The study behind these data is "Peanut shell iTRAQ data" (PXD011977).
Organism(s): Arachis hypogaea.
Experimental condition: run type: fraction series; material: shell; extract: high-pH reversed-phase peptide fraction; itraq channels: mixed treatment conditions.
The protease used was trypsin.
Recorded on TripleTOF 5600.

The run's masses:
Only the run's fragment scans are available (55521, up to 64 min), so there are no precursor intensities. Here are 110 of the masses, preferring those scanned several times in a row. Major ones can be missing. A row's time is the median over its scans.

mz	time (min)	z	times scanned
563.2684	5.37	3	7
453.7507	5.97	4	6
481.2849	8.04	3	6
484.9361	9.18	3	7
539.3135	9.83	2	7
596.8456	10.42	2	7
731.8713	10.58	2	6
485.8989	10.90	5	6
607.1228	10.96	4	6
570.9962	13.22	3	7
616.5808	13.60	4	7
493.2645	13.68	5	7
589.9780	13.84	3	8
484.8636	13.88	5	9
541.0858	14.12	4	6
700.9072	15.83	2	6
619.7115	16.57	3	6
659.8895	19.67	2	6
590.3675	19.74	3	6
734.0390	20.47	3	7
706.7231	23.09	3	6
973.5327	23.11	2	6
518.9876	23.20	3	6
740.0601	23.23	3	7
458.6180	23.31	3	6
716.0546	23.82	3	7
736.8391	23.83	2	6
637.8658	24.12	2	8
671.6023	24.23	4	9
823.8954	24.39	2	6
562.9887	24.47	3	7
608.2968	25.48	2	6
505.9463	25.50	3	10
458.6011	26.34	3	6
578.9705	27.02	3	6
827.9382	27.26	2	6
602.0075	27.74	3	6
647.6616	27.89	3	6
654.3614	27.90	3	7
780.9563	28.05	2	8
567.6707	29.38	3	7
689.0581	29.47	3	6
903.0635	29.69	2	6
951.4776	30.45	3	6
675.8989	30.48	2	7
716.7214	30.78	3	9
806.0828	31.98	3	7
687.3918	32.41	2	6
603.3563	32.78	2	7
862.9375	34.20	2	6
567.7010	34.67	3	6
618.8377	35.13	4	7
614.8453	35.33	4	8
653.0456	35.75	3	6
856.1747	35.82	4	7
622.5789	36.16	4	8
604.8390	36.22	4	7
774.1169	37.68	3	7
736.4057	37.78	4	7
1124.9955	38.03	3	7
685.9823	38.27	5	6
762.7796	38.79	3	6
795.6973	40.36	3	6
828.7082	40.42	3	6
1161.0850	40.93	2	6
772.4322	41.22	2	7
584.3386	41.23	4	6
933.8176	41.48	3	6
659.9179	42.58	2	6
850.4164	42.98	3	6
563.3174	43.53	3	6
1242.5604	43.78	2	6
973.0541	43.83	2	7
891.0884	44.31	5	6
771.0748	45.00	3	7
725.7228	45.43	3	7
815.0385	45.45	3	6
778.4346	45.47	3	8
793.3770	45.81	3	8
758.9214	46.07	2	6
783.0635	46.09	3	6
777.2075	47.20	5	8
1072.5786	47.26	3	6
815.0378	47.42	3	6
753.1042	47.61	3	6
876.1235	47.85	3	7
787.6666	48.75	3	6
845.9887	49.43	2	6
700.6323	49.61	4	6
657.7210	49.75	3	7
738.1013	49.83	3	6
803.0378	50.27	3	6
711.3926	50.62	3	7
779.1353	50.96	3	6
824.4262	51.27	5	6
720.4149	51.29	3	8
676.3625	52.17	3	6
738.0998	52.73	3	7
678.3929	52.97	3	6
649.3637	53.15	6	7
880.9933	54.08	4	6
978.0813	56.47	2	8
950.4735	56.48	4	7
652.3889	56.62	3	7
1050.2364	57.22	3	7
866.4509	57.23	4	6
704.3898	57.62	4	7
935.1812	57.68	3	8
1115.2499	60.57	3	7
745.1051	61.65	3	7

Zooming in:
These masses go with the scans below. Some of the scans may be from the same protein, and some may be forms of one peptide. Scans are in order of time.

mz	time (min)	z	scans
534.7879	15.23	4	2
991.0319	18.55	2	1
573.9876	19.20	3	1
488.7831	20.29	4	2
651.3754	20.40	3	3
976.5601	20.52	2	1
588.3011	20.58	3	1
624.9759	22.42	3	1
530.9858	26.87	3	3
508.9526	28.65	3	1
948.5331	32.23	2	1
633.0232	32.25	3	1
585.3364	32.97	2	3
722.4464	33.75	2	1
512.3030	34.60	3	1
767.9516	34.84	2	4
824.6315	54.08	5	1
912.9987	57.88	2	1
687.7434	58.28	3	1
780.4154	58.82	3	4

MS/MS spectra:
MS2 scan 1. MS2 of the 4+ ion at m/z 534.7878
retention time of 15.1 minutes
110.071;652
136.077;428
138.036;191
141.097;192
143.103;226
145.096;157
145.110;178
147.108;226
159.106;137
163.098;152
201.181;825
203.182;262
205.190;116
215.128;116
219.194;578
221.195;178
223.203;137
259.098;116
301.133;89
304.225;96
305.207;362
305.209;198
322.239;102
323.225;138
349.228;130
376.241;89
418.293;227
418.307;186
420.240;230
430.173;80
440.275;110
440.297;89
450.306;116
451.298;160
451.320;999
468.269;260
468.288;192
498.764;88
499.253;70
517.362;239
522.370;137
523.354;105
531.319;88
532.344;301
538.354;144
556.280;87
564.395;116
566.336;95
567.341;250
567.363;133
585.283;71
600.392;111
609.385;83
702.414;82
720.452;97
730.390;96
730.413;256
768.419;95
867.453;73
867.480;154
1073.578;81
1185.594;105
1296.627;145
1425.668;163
Interpreted peaks:
110.071	H immonium
136.077	Y immonium
430.173	int. YHE
440.275	a1
451.320	y1
468.269	b1
498.764	b5^2
556.280	b6^2
564.395	y2
567.341	b2
702.414	a3
730.413	b3
867.480	b4
1296.627	b8
1425.668	b9
Ranking:
1) [iTRAQ8plex]-YVYHEN[Deamidated]GQEFIK[iTRAQ8plex]	95%

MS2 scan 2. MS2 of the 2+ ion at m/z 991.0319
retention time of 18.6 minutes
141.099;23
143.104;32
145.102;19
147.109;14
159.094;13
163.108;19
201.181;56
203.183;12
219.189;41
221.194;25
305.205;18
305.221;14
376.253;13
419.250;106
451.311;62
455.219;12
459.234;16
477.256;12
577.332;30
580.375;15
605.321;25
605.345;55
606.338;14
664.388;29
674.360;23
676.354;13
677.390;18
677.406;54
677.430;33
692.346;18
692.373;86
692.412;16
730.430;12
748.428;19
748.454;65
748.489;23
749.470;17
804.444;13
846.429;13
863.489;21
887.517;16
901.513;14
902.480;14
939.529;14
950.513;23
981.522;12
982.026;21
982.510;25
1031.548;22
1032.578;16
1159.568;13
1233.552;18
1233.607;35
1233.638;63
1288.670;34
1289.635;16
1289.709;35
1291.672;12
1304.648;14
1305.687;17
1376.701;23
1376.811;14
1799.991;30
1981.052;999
Interpreted peaks:
159.094	W immonium
419.250	b1
451.311	y1
577.332	a2
605.345	b2
674.360	b3-H2O
677.406	y3
692.373	b3
730.430	y4-H2O
748.454	y4
863.489	y5
950.513	y6
982.026	prec-H2O^2
982.510	prec-NH3^2
1031.548	b6
1233.607	b8
1289.709	y9
1304.648	b9
1376.701	y10
1981.052	prec
Ranking:
1) [iTRAQ8plex]-NWSPLESDAPEK[iTRAQ8plex]	99%

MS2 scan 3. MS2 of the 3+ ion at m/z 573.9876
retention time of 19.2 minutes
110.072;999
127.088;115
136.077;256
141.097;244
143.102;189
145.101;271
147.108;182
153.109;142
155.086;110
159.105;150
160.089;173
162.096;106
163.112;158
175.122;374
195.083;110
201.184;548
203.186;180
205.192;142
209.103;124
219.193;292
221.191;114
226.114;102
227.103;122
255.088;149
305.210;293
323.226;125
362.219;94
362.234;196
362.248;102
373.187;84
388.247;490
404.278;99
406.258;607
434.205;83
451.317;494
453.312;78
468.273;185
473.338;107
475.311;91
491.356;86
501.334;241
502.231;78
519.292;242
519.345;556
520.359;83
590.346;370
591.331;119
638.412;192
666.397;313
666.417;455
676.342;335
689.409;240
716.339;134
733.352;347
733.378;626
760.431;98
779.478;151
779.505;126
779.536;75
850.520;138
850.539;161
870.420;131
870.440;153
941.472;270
Interpreted peaks:
110.072	H immonium
175.122	y1
373.187	int. PQF
406.258	b1
434.205	y3-NH3
491.356	a2
501.334	b2-H2O
502.231	int. PQFE
519.345	b2
638.412	a3
666.417	b3
676.342	y5
716.339	y6-NH3
733.352	y6
779.505	b4
850.539	b5
870.420	y7
941.472	y8
Ranking:
1) [iTRAQ8plex]-TIFIAHGPQFER	99%

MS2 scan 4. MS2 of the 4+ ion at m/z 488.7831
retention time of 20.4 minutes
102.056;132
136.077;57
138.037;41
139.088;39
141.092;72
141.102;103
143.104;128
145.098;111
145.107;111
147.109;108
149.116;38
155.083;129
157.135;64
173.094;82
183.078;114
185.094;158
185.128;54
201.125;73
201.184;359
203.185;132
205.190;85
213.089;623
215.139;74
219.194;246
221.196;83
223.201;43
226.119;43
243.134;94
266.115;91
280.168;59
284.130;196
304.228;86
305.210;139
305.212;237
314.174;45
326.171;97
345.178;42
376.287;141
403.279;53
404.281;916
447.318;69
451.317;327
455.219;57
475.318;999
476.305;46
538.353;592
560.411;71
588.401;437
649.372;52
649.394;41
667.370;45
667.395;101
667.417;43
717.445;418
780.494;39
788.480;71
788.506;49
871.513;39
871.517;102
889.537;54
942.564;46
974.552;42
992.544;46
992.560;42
Interpreted peaks:
102.056	E immonium
145.098	int. AT-CO
155.083	int. AT-H2O
157.135	int. AL-CO
173.094	int. AT
185.094	int. PD-CO
185.128	int. AL
213.089	int. PD
215.139	int. LE-CO
243.134	int. LE
305.212	cleaved tag
326.171	int. PDL
376.287	a1
404.281	b1
447.318	a2
451.317	y1
475.318	b2
538.353	y2
560.411	a3
588.401	b3
649.372	y3-H2O
667.395	y3
717.445	b4
788.480	b5
871.517	b6-H2O
889.537	b6
942.564	b7-H2O
974.552	y6-H2O
992.560	y6
Ranking:
1) [iTRAQ8plex]-VALEATAPDLESK[iTRAQ8plex]	99%

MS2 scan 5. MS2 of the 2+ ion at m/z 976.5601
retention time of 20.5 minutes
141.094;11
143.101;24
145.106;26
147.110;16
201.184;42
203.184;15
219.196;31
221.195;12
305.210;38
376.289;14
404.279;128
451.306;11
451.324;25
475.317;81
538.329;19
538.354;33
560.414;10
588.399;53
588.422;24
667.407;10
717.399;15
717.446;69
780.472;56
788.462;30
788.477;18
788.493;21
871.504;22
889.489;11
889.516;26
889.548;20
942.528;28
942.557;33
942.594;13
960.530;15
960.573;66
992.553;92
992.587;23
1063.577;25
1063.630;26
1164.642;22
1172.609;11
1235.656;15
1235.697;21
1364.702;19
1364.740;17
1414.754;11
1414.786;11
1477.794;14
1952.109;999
The same neutral mass as scan 4, in a different charge state and at about the same time. The peaks in common include that scan's b2, b3, b4, b5, b6, y1, y2 and y6.
Interpreted peaks:
305.210	cleaved tag
376.289	a1
404.279	b1
451.324	y1
475.317	b2
538.354	y2
560.414	a3
588.399	b3
717.446	b4
780.472	y4
788.477	b5
871.504	b6-H2O
889.516	b6
942.557	b7-H2O
960.573	b7
992.553	y6
1063.577	y7
1164.642	y8
1235.697	y9
1364.740	y10
1414.786	b11
1477.794	y11
1952.109	prec
Ranking:
1) [iTRAQ8plex]-VALEATAPDLESK[iTRAQ8plex]	99%

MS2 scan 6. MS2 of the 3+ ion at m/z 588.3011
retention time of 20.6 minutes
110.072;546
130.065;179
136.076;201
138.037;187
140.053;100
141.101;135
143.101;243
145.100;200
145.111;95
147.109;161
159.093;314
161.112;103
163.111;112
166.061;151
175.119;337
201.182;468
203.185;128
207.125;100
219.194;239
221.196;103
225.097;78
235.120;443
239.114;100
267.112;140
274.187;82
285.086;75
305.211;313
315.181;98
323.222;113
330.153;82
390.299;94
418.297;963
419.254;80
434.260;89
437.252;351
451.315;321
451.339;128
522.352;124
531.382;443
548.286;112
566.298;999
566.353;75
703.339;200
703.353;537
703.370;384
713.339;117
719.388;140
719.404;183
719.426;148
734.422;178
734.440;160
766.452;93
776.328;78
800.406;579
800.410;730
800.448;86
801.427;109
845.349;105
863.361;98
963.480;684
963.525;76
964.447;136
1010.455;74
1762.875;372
Interpreted peaks:
110.072	H immonium
136.076	Y immonium
159.093	W immonium
175.119	y1
207.125	int. PH-CO
235.120	int. PH
274.187	y2
305.211	cleaved tag
390.299	a1
418.297	b1
437.252	y3
548.286	y4-H2O
566.298	y4
703.353	y5
719.404	b3
800.406	y6
963.480	b5
1762.875	prec
Ranking:
1) [iTRAQ8plex]-LWDEDPHEYVR	99%

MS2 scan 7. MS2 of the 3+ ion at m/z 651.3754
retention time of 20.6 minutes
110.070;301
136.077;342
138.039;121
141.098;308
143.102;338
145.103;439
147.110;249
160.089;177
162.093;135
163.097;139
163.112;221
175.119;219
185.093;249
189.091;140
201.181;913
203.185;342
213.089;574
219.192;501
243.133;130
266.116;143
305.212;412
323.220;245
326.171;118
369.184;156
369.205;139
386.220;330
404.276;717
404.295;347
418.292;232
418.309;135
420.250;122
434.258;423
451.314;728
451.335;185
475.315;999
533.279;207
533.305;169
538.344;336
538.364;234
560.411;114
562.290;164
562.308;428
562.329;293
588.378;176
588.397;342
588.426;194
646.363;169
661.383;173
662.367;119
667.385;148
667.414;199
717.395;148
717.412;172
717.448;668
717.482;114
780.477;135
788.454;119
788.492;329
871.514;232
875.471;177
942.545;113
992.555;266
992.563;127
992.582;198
Same neutral mass as scan 4, at another charge and at about the same time. Shared peaks include that scan's b2, b3, b4, b5, y1, y2, y3 and y6.
Interpreted peaks:
305.212	cleaved tag
326.171	int. PDL
404.276	b1
451.314	y1
475.315	b2
538.344	y2
560.411	a3
588.397	b3
667.385	y3
717.448	b4
780.477	y4
788.492	b5
871.514	b6-H2O
942.545	b7-H2O
992.555	y6
Ranking:
1) [iTRAQ8plex]-VALEATAPDLESK[iTRAQ8plex]	99%

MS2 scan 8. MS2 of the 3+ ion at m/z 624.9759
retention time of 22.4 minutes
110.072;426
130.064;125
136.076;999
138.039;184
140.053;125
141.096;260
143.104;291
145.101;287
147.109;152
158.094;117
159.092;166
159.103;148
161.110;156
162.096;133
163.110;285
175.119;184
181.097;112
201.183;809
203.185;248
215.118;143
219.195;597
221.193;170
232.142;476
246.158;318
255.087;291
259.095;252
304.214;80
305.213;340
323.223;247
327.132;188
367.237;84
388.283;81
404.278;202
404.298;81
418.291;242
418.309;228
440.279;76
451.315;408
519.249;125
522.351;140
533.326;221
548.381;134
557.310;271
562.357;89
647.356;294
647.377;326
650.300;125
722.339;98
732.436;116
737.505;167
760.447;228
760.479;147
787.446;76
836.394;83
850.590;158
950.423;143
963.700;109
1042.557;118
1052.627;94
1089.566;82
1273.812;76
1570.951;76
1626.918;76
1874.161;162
Interpreted peaks:
136.076	Y immonium
158.094	y1-NH3
175.119	y1
181.097	y3^2
246.158	y2
305.213	cleaved tag
418.291	b1
519.249	y5
533.326	b2
647.377	b3
650.300	y6
760.447	b4
Ranking:
1) [iTRAQ8plex]-LN[Deamidated]NLYNDAMASDAR	95%

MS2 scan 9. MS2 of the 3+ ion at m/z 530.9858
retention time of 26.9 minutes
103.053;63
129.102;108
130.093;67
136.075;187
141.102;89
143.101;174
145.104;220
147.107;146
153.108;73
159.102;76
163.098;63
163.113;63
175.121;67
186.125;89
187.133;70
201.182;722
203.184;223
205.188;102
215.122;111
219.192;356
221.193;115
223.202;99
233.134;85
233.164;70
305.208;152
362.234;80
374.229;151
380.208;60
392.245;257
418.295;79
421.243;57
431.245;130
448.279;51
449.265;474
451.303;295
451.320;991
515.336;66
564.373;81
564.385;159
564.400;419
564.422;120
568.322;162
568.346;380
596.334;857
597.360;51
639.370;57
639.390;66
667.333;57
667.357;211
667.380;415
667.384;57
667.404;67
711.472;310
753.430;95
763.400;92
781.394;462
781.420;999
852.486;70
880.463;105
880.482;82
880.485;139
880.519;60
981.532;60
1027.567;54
Interpreted peaks:
392.245	b1
449.265	b2
451.320	y1
564.400	y2
568.346	a3
596.334	b3
667.380	b4
711.472	y3
763.400	b5-H2O
781.420	b5
852.486	a6
880.482	b6
1027.567	b7
Ranking:
1) [iTRAQ8plex]-SGFANVFIK[iTRAQ8plex]	99%

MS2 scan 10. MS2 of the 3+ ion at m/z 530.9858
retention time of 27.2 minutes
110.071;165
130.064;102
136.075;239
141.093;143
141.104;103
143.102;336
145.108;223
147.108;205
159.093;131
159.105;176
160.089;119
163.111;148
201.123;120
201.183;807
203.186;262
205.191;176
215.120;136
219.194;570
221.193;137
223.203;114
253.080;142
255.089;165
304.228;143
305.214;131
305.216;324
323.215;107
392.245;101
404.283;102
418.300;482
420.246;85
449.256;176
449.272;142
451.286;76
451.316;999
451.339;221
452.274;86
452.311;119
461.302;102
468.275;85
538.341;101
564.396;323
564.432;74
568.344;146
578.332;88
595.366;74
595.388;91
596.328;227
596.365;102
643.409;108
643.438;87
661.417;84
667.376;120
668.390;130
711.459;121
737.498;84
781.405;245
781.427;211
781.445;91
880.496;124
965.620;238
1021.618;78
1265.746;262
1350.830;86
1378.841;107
The same precursor as scan 9 and at about the same time. The peaks in common include that scan's b2, b3, b4, b5, b6, y1, y2 and y3.
Interpreted peaks:
305.214	cleaved tag
392.245	b1
449.272	b2
451.316	y1
564.396	y2
568.344	a3
578.332	b3-H2O
596.328	b3
667.376	b4
711.459	y3
781.405	b5
880.496	b6
Ranking:
1) [iTRAQ8plex]-SGFANVFIK[iTRAQ8plex]	99%

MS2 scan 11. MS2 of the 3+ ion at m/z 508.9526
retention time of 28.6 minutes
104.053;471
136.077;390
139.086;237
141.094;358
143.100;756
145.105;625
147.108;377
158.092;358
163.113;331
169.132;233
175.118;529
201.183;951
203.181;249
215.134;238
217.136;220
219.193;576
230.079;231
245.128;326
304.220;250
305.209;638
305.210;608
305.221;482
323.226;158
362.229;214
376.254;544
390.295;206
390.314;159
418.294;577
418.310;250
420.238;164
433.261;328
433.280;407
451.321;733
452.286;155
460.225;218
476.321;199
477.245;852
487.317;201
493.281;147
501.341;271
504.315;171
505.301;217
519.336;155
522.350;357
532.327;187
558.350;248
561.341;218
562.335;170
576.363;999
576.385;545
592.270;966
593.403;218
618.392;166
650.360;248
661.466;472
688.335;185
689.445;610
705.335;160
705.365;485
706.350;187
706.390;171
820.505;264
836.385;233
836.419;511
Interpreted peaks:
104.053	M immonium
158.092	y1-NH3
175.118	y1
245.128	y2-NH3
305.210	cleaved tag
390.295	a1
418.294	b1
477.245	y4
501.341	b2-H2O
519.336	b2
558.350	b3-H2O
576.363	b3
592.270	y5
688.335	y6-NH3
689.445	b4
705.365	y6
820.505	b5
836.385	y7
Ranking:
1) [iTRAQ8plex]-LTGLMLDNTSR	99%

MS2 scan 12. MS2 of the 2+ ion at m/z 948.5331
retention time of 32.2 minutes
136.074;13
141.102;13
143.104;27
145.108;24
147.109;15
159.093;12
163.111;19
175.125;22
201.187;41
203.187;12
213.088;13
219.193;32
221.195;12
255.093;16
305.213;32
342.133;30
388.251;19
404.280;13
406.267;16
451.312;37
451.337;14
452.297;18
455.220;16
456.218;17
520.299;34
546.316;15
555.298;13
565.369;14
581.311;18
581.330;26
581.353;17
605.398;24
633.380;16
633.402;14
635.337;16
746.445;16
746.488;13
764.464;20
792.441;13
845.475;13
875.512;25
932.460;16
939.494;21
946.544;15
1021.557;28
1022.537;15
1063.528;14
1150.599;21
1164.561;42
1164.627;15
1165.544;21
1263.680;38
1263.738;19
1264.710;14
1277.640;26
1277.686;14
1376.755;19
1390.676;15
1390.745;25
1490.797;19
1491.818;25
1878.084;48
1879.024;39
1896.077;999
Interpreted peaks:
136.074	Y immonium
305.213	cleaved tag
406.267	b1
520.299	b2
605.398	a3
633.380	b3
875.512	b5
946.544	b6
1021.557	y9
1150.599	y10
1263.680	y11
1376.755	y12
1390.745	b10-NH3
1490.797	y13
Ranking:
1) [iTRAQ8plex]-TNILEAYQIGQSVR	90%

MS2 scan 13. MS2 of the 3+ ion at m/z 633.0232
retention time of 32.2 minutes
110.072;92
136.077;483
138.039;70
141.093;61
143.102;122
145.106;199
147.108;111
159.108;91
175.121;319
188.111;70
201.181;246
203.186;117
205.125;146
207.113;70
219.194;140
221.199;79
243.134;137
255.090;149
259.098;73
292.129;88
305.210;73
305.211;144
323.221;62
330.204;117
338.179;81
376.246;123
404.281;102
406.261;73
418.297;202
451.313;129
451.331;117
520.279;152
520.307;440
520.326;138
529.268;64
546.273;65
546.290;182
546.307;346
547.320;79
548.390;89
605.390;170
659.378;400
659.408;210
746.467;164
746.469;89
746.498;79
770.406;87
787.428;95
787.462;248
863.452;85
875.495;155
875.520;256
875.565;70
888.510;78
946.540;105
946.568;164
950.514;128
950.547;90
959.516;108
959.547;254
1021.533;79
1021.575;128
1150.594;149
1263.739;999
Interpreted peaks:
136.077	Y immonium
175.121	y1
305.211	cleaved tag
406.261	b1
520.307	b2
529.268	y5-NH3
546.307	y5
605.390	a3
659.378	y6
746.469	b4
770.406	y7-NH3
787.428	y7
875.520	b5
946.540	b6
950.514	y8
1021.533	y9
1150.594	y10
Ranking:
1) [iTRAQ8plex]-TNILEAYQIGQSVR isolated at M+1	99%

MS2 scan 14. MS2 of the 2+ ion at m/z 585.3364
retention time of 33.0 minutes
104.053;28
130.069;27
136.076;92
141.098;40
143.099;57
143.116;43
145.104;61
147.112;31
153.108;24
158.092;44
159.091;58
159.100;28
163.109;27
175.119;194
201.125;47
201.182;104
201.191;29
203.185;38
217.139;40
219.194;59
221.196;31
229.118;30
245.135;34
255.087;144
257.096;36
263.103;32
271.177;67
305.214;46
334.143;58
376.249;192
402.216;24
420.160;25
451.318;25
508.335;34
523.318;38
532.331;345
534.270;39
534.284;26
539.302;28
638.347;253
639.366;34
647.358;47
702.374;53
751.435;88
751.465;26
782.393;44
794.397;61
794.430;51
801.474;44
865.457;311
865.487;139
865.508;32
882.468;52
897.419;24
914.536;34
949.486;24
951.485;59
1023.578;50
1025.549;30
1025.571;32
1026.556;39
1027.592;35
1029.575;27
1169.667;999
Interpreted peaks:
104.053	M immonium
158.092	y1-NH3
175.119	y1
271.177	y2-NH3
305.214	cleaved tag
376.249	b1
402.216	y3-NH3
523.318	b2
532.331	y4
638.347	b3
647.358	y5
751.435	b4
794.430	y6
882.468	b5
1169.667	prec
Ranking:
1) [iTRAQ8plex]-AFDLMLR	99%

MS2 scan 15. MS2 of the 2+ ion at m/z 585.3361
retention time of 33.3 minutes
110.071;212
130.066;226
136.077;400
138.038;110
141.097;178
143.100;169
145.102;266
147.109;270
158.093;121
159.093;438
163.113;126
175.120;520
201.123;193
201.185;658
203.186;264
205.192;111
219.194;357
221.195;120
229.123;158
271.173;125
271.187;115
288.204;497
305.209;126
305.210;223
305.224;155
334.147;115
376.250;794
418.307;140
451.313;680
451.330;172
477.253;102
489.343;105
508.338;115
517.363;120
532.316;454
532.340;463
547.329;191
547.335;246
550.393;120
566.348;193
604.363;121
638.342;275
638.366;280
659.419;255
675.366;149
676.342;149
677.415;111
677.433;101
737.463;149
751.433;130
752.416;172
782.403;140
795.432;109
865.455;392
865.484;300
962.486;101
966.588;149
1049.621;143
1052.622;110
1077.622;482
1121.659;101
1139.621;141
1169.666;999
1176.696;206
The same precursor as scan 14 and at about the same time. Recurring here: scan 14's b1, b3, b4 and y1.
Interpreted peaks:
158.093	y1-NH3
175.120	y1
271.173	y2-NH3
288.204	y2
376.250	b1
638.342	b3
751.433	b4
1169.666	prec
Ranking:
1) [iTRAQ8plex]-AFDLMLR	95%

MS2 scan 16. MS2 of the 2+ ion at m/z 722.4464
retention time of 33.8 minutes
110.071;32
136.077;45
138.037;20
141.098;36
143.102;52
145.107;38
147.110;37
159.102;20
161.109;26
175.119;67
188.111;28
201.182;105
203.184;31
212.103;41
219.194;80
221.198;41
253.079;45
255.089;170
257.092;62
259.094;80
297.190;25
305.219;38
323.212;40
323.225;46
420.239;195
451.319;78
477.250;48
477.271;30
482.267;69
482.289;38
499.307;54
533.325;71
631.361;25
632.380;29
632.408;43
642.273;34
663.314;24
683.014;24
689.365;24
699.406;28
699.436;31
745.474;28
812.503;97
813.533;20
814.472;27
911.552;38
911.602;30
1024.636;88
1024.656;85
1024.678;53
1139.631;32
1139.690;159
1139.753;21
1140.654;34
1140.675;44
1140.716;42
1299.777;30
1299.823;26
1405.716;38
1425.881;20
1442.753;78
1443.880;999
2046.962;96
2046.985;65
Interpreted peaks:
175.119	y1
212.103	int. PGG
420.239	b1
482.267	y5-NH3
499.307	y5
533.325	b2
632.380	b3
699.406	y7
745.474	b4
812.503	y8
911.552	y9
1024.636	b7-H2O
1024.656	y10
1443.880	prec
Ranking:
1) [iTRAQ8plex]-DLVISLPGGLR	99%

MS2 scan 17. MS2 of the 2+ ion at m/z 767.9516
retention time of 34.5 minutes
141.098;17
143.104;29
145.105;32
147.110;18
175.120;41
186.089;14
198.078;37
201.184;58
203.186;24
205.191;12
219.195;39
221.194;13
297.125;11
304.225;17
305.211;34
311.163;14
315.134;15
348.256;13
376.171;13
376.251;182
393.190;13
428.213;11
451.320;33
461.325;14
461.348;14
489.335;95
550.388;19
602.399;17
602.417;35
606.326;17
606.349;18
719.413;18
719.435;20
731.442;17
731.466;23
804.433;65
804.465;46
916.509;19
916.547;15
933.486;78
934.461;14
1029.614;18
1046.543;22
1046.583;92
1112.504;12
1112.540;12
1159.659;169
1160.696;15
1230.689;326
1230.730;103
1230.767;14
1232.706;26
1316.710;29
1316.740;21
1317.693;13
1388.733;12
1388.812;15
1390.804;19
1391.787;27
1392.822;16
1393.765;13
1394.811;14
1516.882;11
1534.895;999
Interpreted peaks:
175.120	y1
305.211	cleaved tag
315.134	int. EGQ
348.256	a1
376.171	y3-NH3
376.251	b1
393.190	y3
428.213	int. IEGQ
461.348	a2
489.335	b2
602.417	b3
731.466	b4
804.433	y7
916.547	b6
933.486	y8
1029.614	b7
1046.583	y9
1159.659	y10
1534.895	prec
Ranking:
1) [iTRAQ8plex]-ALIEGQLLSMR	99%

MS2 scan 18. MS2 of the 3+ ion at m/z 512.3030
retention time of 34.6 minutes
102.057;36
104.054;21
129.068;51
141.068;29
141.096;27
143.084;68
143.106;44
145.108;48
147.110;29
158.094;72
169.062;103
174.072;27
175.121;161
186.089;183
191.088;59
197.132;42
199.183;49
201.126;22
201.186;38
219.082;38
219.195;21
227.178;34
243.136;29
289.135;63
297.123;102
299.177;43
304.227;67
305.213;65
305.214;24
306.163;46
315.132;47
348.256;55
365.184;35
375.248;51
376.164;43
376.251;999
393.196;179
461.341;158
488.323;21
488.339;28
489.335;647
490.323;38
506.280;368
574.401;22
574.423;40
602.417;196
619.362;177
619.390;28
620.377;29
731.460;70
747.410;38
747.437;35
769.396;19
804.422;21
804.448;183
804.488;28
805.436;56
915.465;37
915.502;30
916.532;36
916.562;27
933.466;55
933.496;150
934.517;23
The same neutral mass as scan 17, at another charge and at about the same time. The peaks in common include scan 17's b2, b3, b4, b6, y1, y3, y7 and y8.
Interpreted peaks:
102.057	E immonium
104.054	M immonium
158.094	y1-NH3
175.121	y1
186.089	int. GQ
199.183	int. LI-CO
201.126	int. LS
219.082	int. SM
227.178	int. LI
243.136	int. IE
289.135	y2-NH3
297.123	int. EGQ-H2O
305.214	cleaved tag
306.163	y2
315.132	int. EGQ
348.256	a1
376.164	y3-NH3
376.251	b1
393.196	y3
461.341	a2
489.335	b2
506.280	y4
574.423	a3
602.417	b3
619.362	y5
731.460	b4
747.410	y6
804.448	y7
915.465	y8-H2O
916.532	b6
933.496	y8
Ranking:
1) [iTRAQ8plex]-ALIEGQLLSMR	99%

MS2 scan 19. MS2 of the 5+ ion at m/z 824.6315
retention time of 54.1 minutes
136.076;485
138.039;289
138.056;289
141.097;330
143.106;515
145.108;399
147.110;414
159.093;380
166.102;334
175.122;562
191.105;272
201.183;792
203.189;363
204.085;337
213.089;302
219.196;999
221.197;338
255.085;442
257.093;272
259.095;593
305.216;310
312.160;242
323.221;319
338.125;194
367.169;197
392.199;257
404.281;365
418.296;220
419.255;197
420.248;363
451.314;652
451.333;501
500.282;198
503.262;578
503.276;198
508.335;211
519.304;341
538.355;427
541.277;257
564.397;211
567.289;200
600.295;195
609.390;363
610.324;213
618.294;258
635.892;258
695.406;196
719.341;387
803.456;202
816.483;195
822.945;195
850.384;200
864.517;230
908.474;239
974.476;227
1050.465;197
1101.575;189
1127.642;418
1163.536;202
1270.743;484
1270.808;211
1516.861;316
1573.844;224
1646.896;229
Interpreted peaks:
136.076	Y immonium
175.122	y1
305.216	cleaved tag
503.262	y5
618.294	y6
635.892	b6^2
719.341	y7
850.384	y8
864.517	b10^2
1050.465	y10
1163.536	y11
Ranking:
1) [iTRAQ8plex]-K[iTRAQ8plex]FGITDFVNPQDYDRPVQQVIAEMTN[Deamidated]GGVDR	90%

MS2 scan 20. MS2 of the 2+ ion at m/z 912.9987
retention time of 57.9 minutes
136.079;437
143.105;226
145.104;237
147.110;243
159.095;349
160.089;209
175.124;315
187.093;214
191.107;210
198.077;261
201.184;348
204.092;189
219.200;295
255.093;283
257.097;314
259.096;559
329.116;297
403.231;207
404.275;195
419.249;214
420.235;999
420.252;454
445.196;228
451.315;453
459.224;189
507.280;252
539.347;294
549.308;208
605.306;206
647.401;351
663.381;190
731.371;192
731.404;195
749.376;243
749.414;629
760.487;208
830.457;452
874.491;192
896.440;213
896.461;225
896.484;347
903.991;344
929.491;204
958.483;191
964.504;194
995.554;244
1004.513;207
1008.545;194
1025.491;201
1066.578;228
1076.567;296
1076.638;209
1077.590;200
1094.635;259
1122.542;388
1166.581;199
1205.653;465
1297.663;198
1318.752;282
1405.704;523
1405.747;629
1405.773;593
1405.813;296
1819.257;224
Interpreted peaks:
420.235	b1
507.280	b2
731.371	y5
830.457	y6
896.461	b5
903.991	prec-H2O^2
995.554	b6
1205.653	y9
1405.747	y11
Ranking:
1) [iTRAQ8plex]-DSLEFVVQWLER	99%

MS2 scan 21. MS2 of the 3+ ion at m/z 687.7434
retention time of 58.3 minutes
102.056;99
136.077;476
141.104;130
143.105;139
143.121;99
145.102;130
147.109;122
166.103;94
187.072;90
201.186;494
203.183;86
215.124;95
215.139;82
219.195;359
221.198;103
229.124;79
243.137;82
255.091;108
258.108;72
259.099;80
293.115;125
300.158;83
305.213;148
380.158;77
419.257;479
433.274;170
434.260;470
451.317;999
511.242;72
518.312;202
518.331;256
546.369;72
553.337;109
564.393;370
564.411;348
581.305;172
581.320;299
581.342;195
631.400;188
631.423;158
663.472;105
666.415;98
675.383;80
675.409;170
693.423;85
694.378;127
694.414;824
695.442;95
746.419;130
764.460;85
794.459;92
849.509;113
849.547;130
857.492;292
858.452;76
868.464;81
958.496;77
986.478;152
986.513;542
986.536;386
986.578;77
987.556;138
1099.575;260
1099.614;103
Interpreted peaks:
102.056	E immonium
136.077	Y immonium
300.158	int. LGE
305.213	cleaved tag
434.260	b1
451.317	y1
553.337	a2
564.411	y2
581.320	b2
663.472	y3
666.415	a3
675.409	y9-H2O^2
694.414	b3
849.547	y5
857.492	b4
986.513	b5
1099.614	b6
Ranking:
1) [iTRAQ8plex]-EFLYEILGEVIK[iTRAQ8plex]	99%

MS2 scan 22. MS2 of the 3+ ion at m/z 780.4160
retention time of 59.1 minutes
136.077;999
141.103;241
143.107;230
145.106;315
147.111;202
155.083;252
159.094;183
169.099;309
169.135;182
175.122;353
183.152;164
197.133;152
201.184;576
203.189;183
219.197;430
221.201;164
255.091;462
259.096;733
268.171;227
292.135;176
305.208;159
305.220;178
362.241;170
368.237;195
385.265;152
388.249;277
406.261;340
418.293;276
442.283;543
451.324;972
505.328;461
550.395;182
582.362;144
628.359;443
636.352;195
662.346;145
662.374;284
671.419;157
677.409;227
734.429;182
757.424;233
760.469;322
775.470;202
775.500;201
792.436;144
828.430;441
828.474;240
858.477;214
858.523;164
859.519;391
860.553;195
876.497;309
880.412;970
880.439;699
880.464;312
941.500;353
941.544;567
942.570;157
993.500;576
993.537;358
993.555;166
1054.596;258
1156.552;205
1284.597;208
Interpreted peaks:
136.077	Y immonium
159.094	W immonium
175.122	y1
368.237	y3-NH3
406.261	b1
442.283	y4
628.359	y5
636.352	b3
828.430	y7
880.412	b5
993.500	b6
1054.596	y9
1156.552	b7
Ranking:
1) [iTRAQ8plex]-TTEEDLYQILAEWGPLR isolated at M+1	98%

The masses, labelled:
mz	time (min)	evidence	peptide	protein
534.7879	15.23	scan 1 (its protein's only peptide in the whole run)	[iTRAQ8plex]-YVYHEN[Deamidated]GQEFIK[iTRAQ8plex]	Uncharacterized protein (A0A445BRQ1) (rests on one peptide)
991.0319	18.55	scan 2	[iTRAQ8plex]-NWSPLESDAPEK[iTRAQ8plex]	Importin N-terminal domain-containing protein (A0A445DAJ0)
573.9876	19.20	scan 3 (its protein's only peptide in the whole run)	[iTRAQ8plex]-TIFIAHGPQFER	Uncharacterized protein (A0A445D3G2) (rests on one peptide)
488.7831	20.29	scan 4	[iTRAQ8plex]-VALEATAPDLESK[iTRAQ8plex]	Xylulose kinase (A0A445C8W8)
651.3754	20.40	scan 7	[iTRAQ8plex]-VALEATAPDLESK[iTRAQ8plex]	Xylulose kinase (A0A445C8W8)
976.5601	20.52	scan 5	[iTRAQ8plex]-VALEATAPDLESK[iTRAQ8plex]	Xylulose kinase (A0A445C8W8)
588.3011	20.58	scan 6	[iTRAQ8plex]-LWDEDPHEYVR	Importin N-terminal domain-containing protein (A0A445DAJ0)
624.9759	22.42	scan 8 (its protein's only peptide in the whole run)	[iTRAQ8plex]-LN[Deamidated]NLYNDAMASDAR	isoflavone 7-O-methyltransferase (A0A444YBG4) (rests on one peptide)
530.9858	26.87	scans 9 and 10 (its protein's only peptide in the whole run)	[iTRAQ8plex]-SGFANVFIK[iTRAQ8plex]	Polyadenylate-binding protein (A0A444XTB3) (rests on one peptide)
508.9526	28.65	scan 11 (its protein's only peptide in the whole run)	[iTRAQ8plex]-LTGLMLDNTSR	Enoyl reductase (ER) domain-containing protein (A0A445A786) (rests on one peptide)
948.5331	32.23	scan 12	[iTRAQ8plex]-TNILEAYQIGQSVR	rRNA biogenesis protein RRP5 (A0A445E5L4)
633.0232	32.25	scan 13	[iTRAQ8plex]-TNILEAYQIGQSVR isolated at M+1	rRNA biogenesis protein RRP5 (A0A445E5L4)
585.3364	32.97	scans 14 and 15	[iTRAQ8plex]-AFDLMLR	Alcohol dehydrogenase 1 (A0A445AIW1)
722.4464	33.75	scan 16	[iTRAQ8plex]-DLVISLPGGLR	rRNA biogenesis protein RRP5 (A0A445E5L4)
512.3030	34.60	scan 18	[iTRAQ8plex]-ALIEGQLLSMR	Xylulose kinase (A0A445C8W8)
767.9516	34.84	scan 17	[iTRAQ8plex]-ALIEGQLLSMR	Xylulose kinase (A0A445C8W8)
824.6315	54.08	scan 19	[iTRAQ8plex]-K[iTRAQ8plex]FGITDFVNPQDYDRPVQQVIAEMTN[Deamidated]GGVDR	Alcohol dehydrogenase 1 (A0A445AIW1)
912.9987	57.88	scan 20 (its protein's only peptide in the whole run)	[iTRAQ8plex]-DSLEFVVQWLER	Carboxypeptidase (A0A444ZPW7) (rests on one peptide)
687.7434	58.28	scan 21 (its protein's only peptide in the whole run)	[iTRAQ8plex]-EFLYEILGEVIK[iTRAQ8plex]	2-isopropylmalate synthase (A0A444XTV0) (rests on one peptide)
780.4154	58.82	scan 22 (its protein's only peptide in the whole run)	[iTRAQ8plex]-TTEEDLYQILAEWGPLR isolated at M+1	RNA-binding protein (A0A445ALP5) (rests on one peptide)

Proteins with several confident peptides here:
- Scans 2 and 6: 2 peptides of Importin N-terminal domain-containing protein (Ahy_A04g017260, A0A445DAJ0). These scans cover residues 69-80 and 364-374 of its 1033 residues.
- Scans 4, 5, 7, 17 and 18: 2 peptides of Xylulose kinase (Ahy_A07g033302, A0A445C8W8). These scans cover residues 236-248 and 427-437 of its 559 residues.
- Scans 12, 13 and 16: 2 peptides of rRNA biogenesis protein RRP5 (Ahy_A02g004987, A0A445E5L4). These scans cover residues 168-178 and 844-857 of its 2002 residues.
- Scans 14, 15 and 19: 2 peptides of Alcohol dehydrogenase 1 (Ahy_B02g060631, A0A445AIW1). These scans cover residues 276-306 and 400-406 of its 418 residues.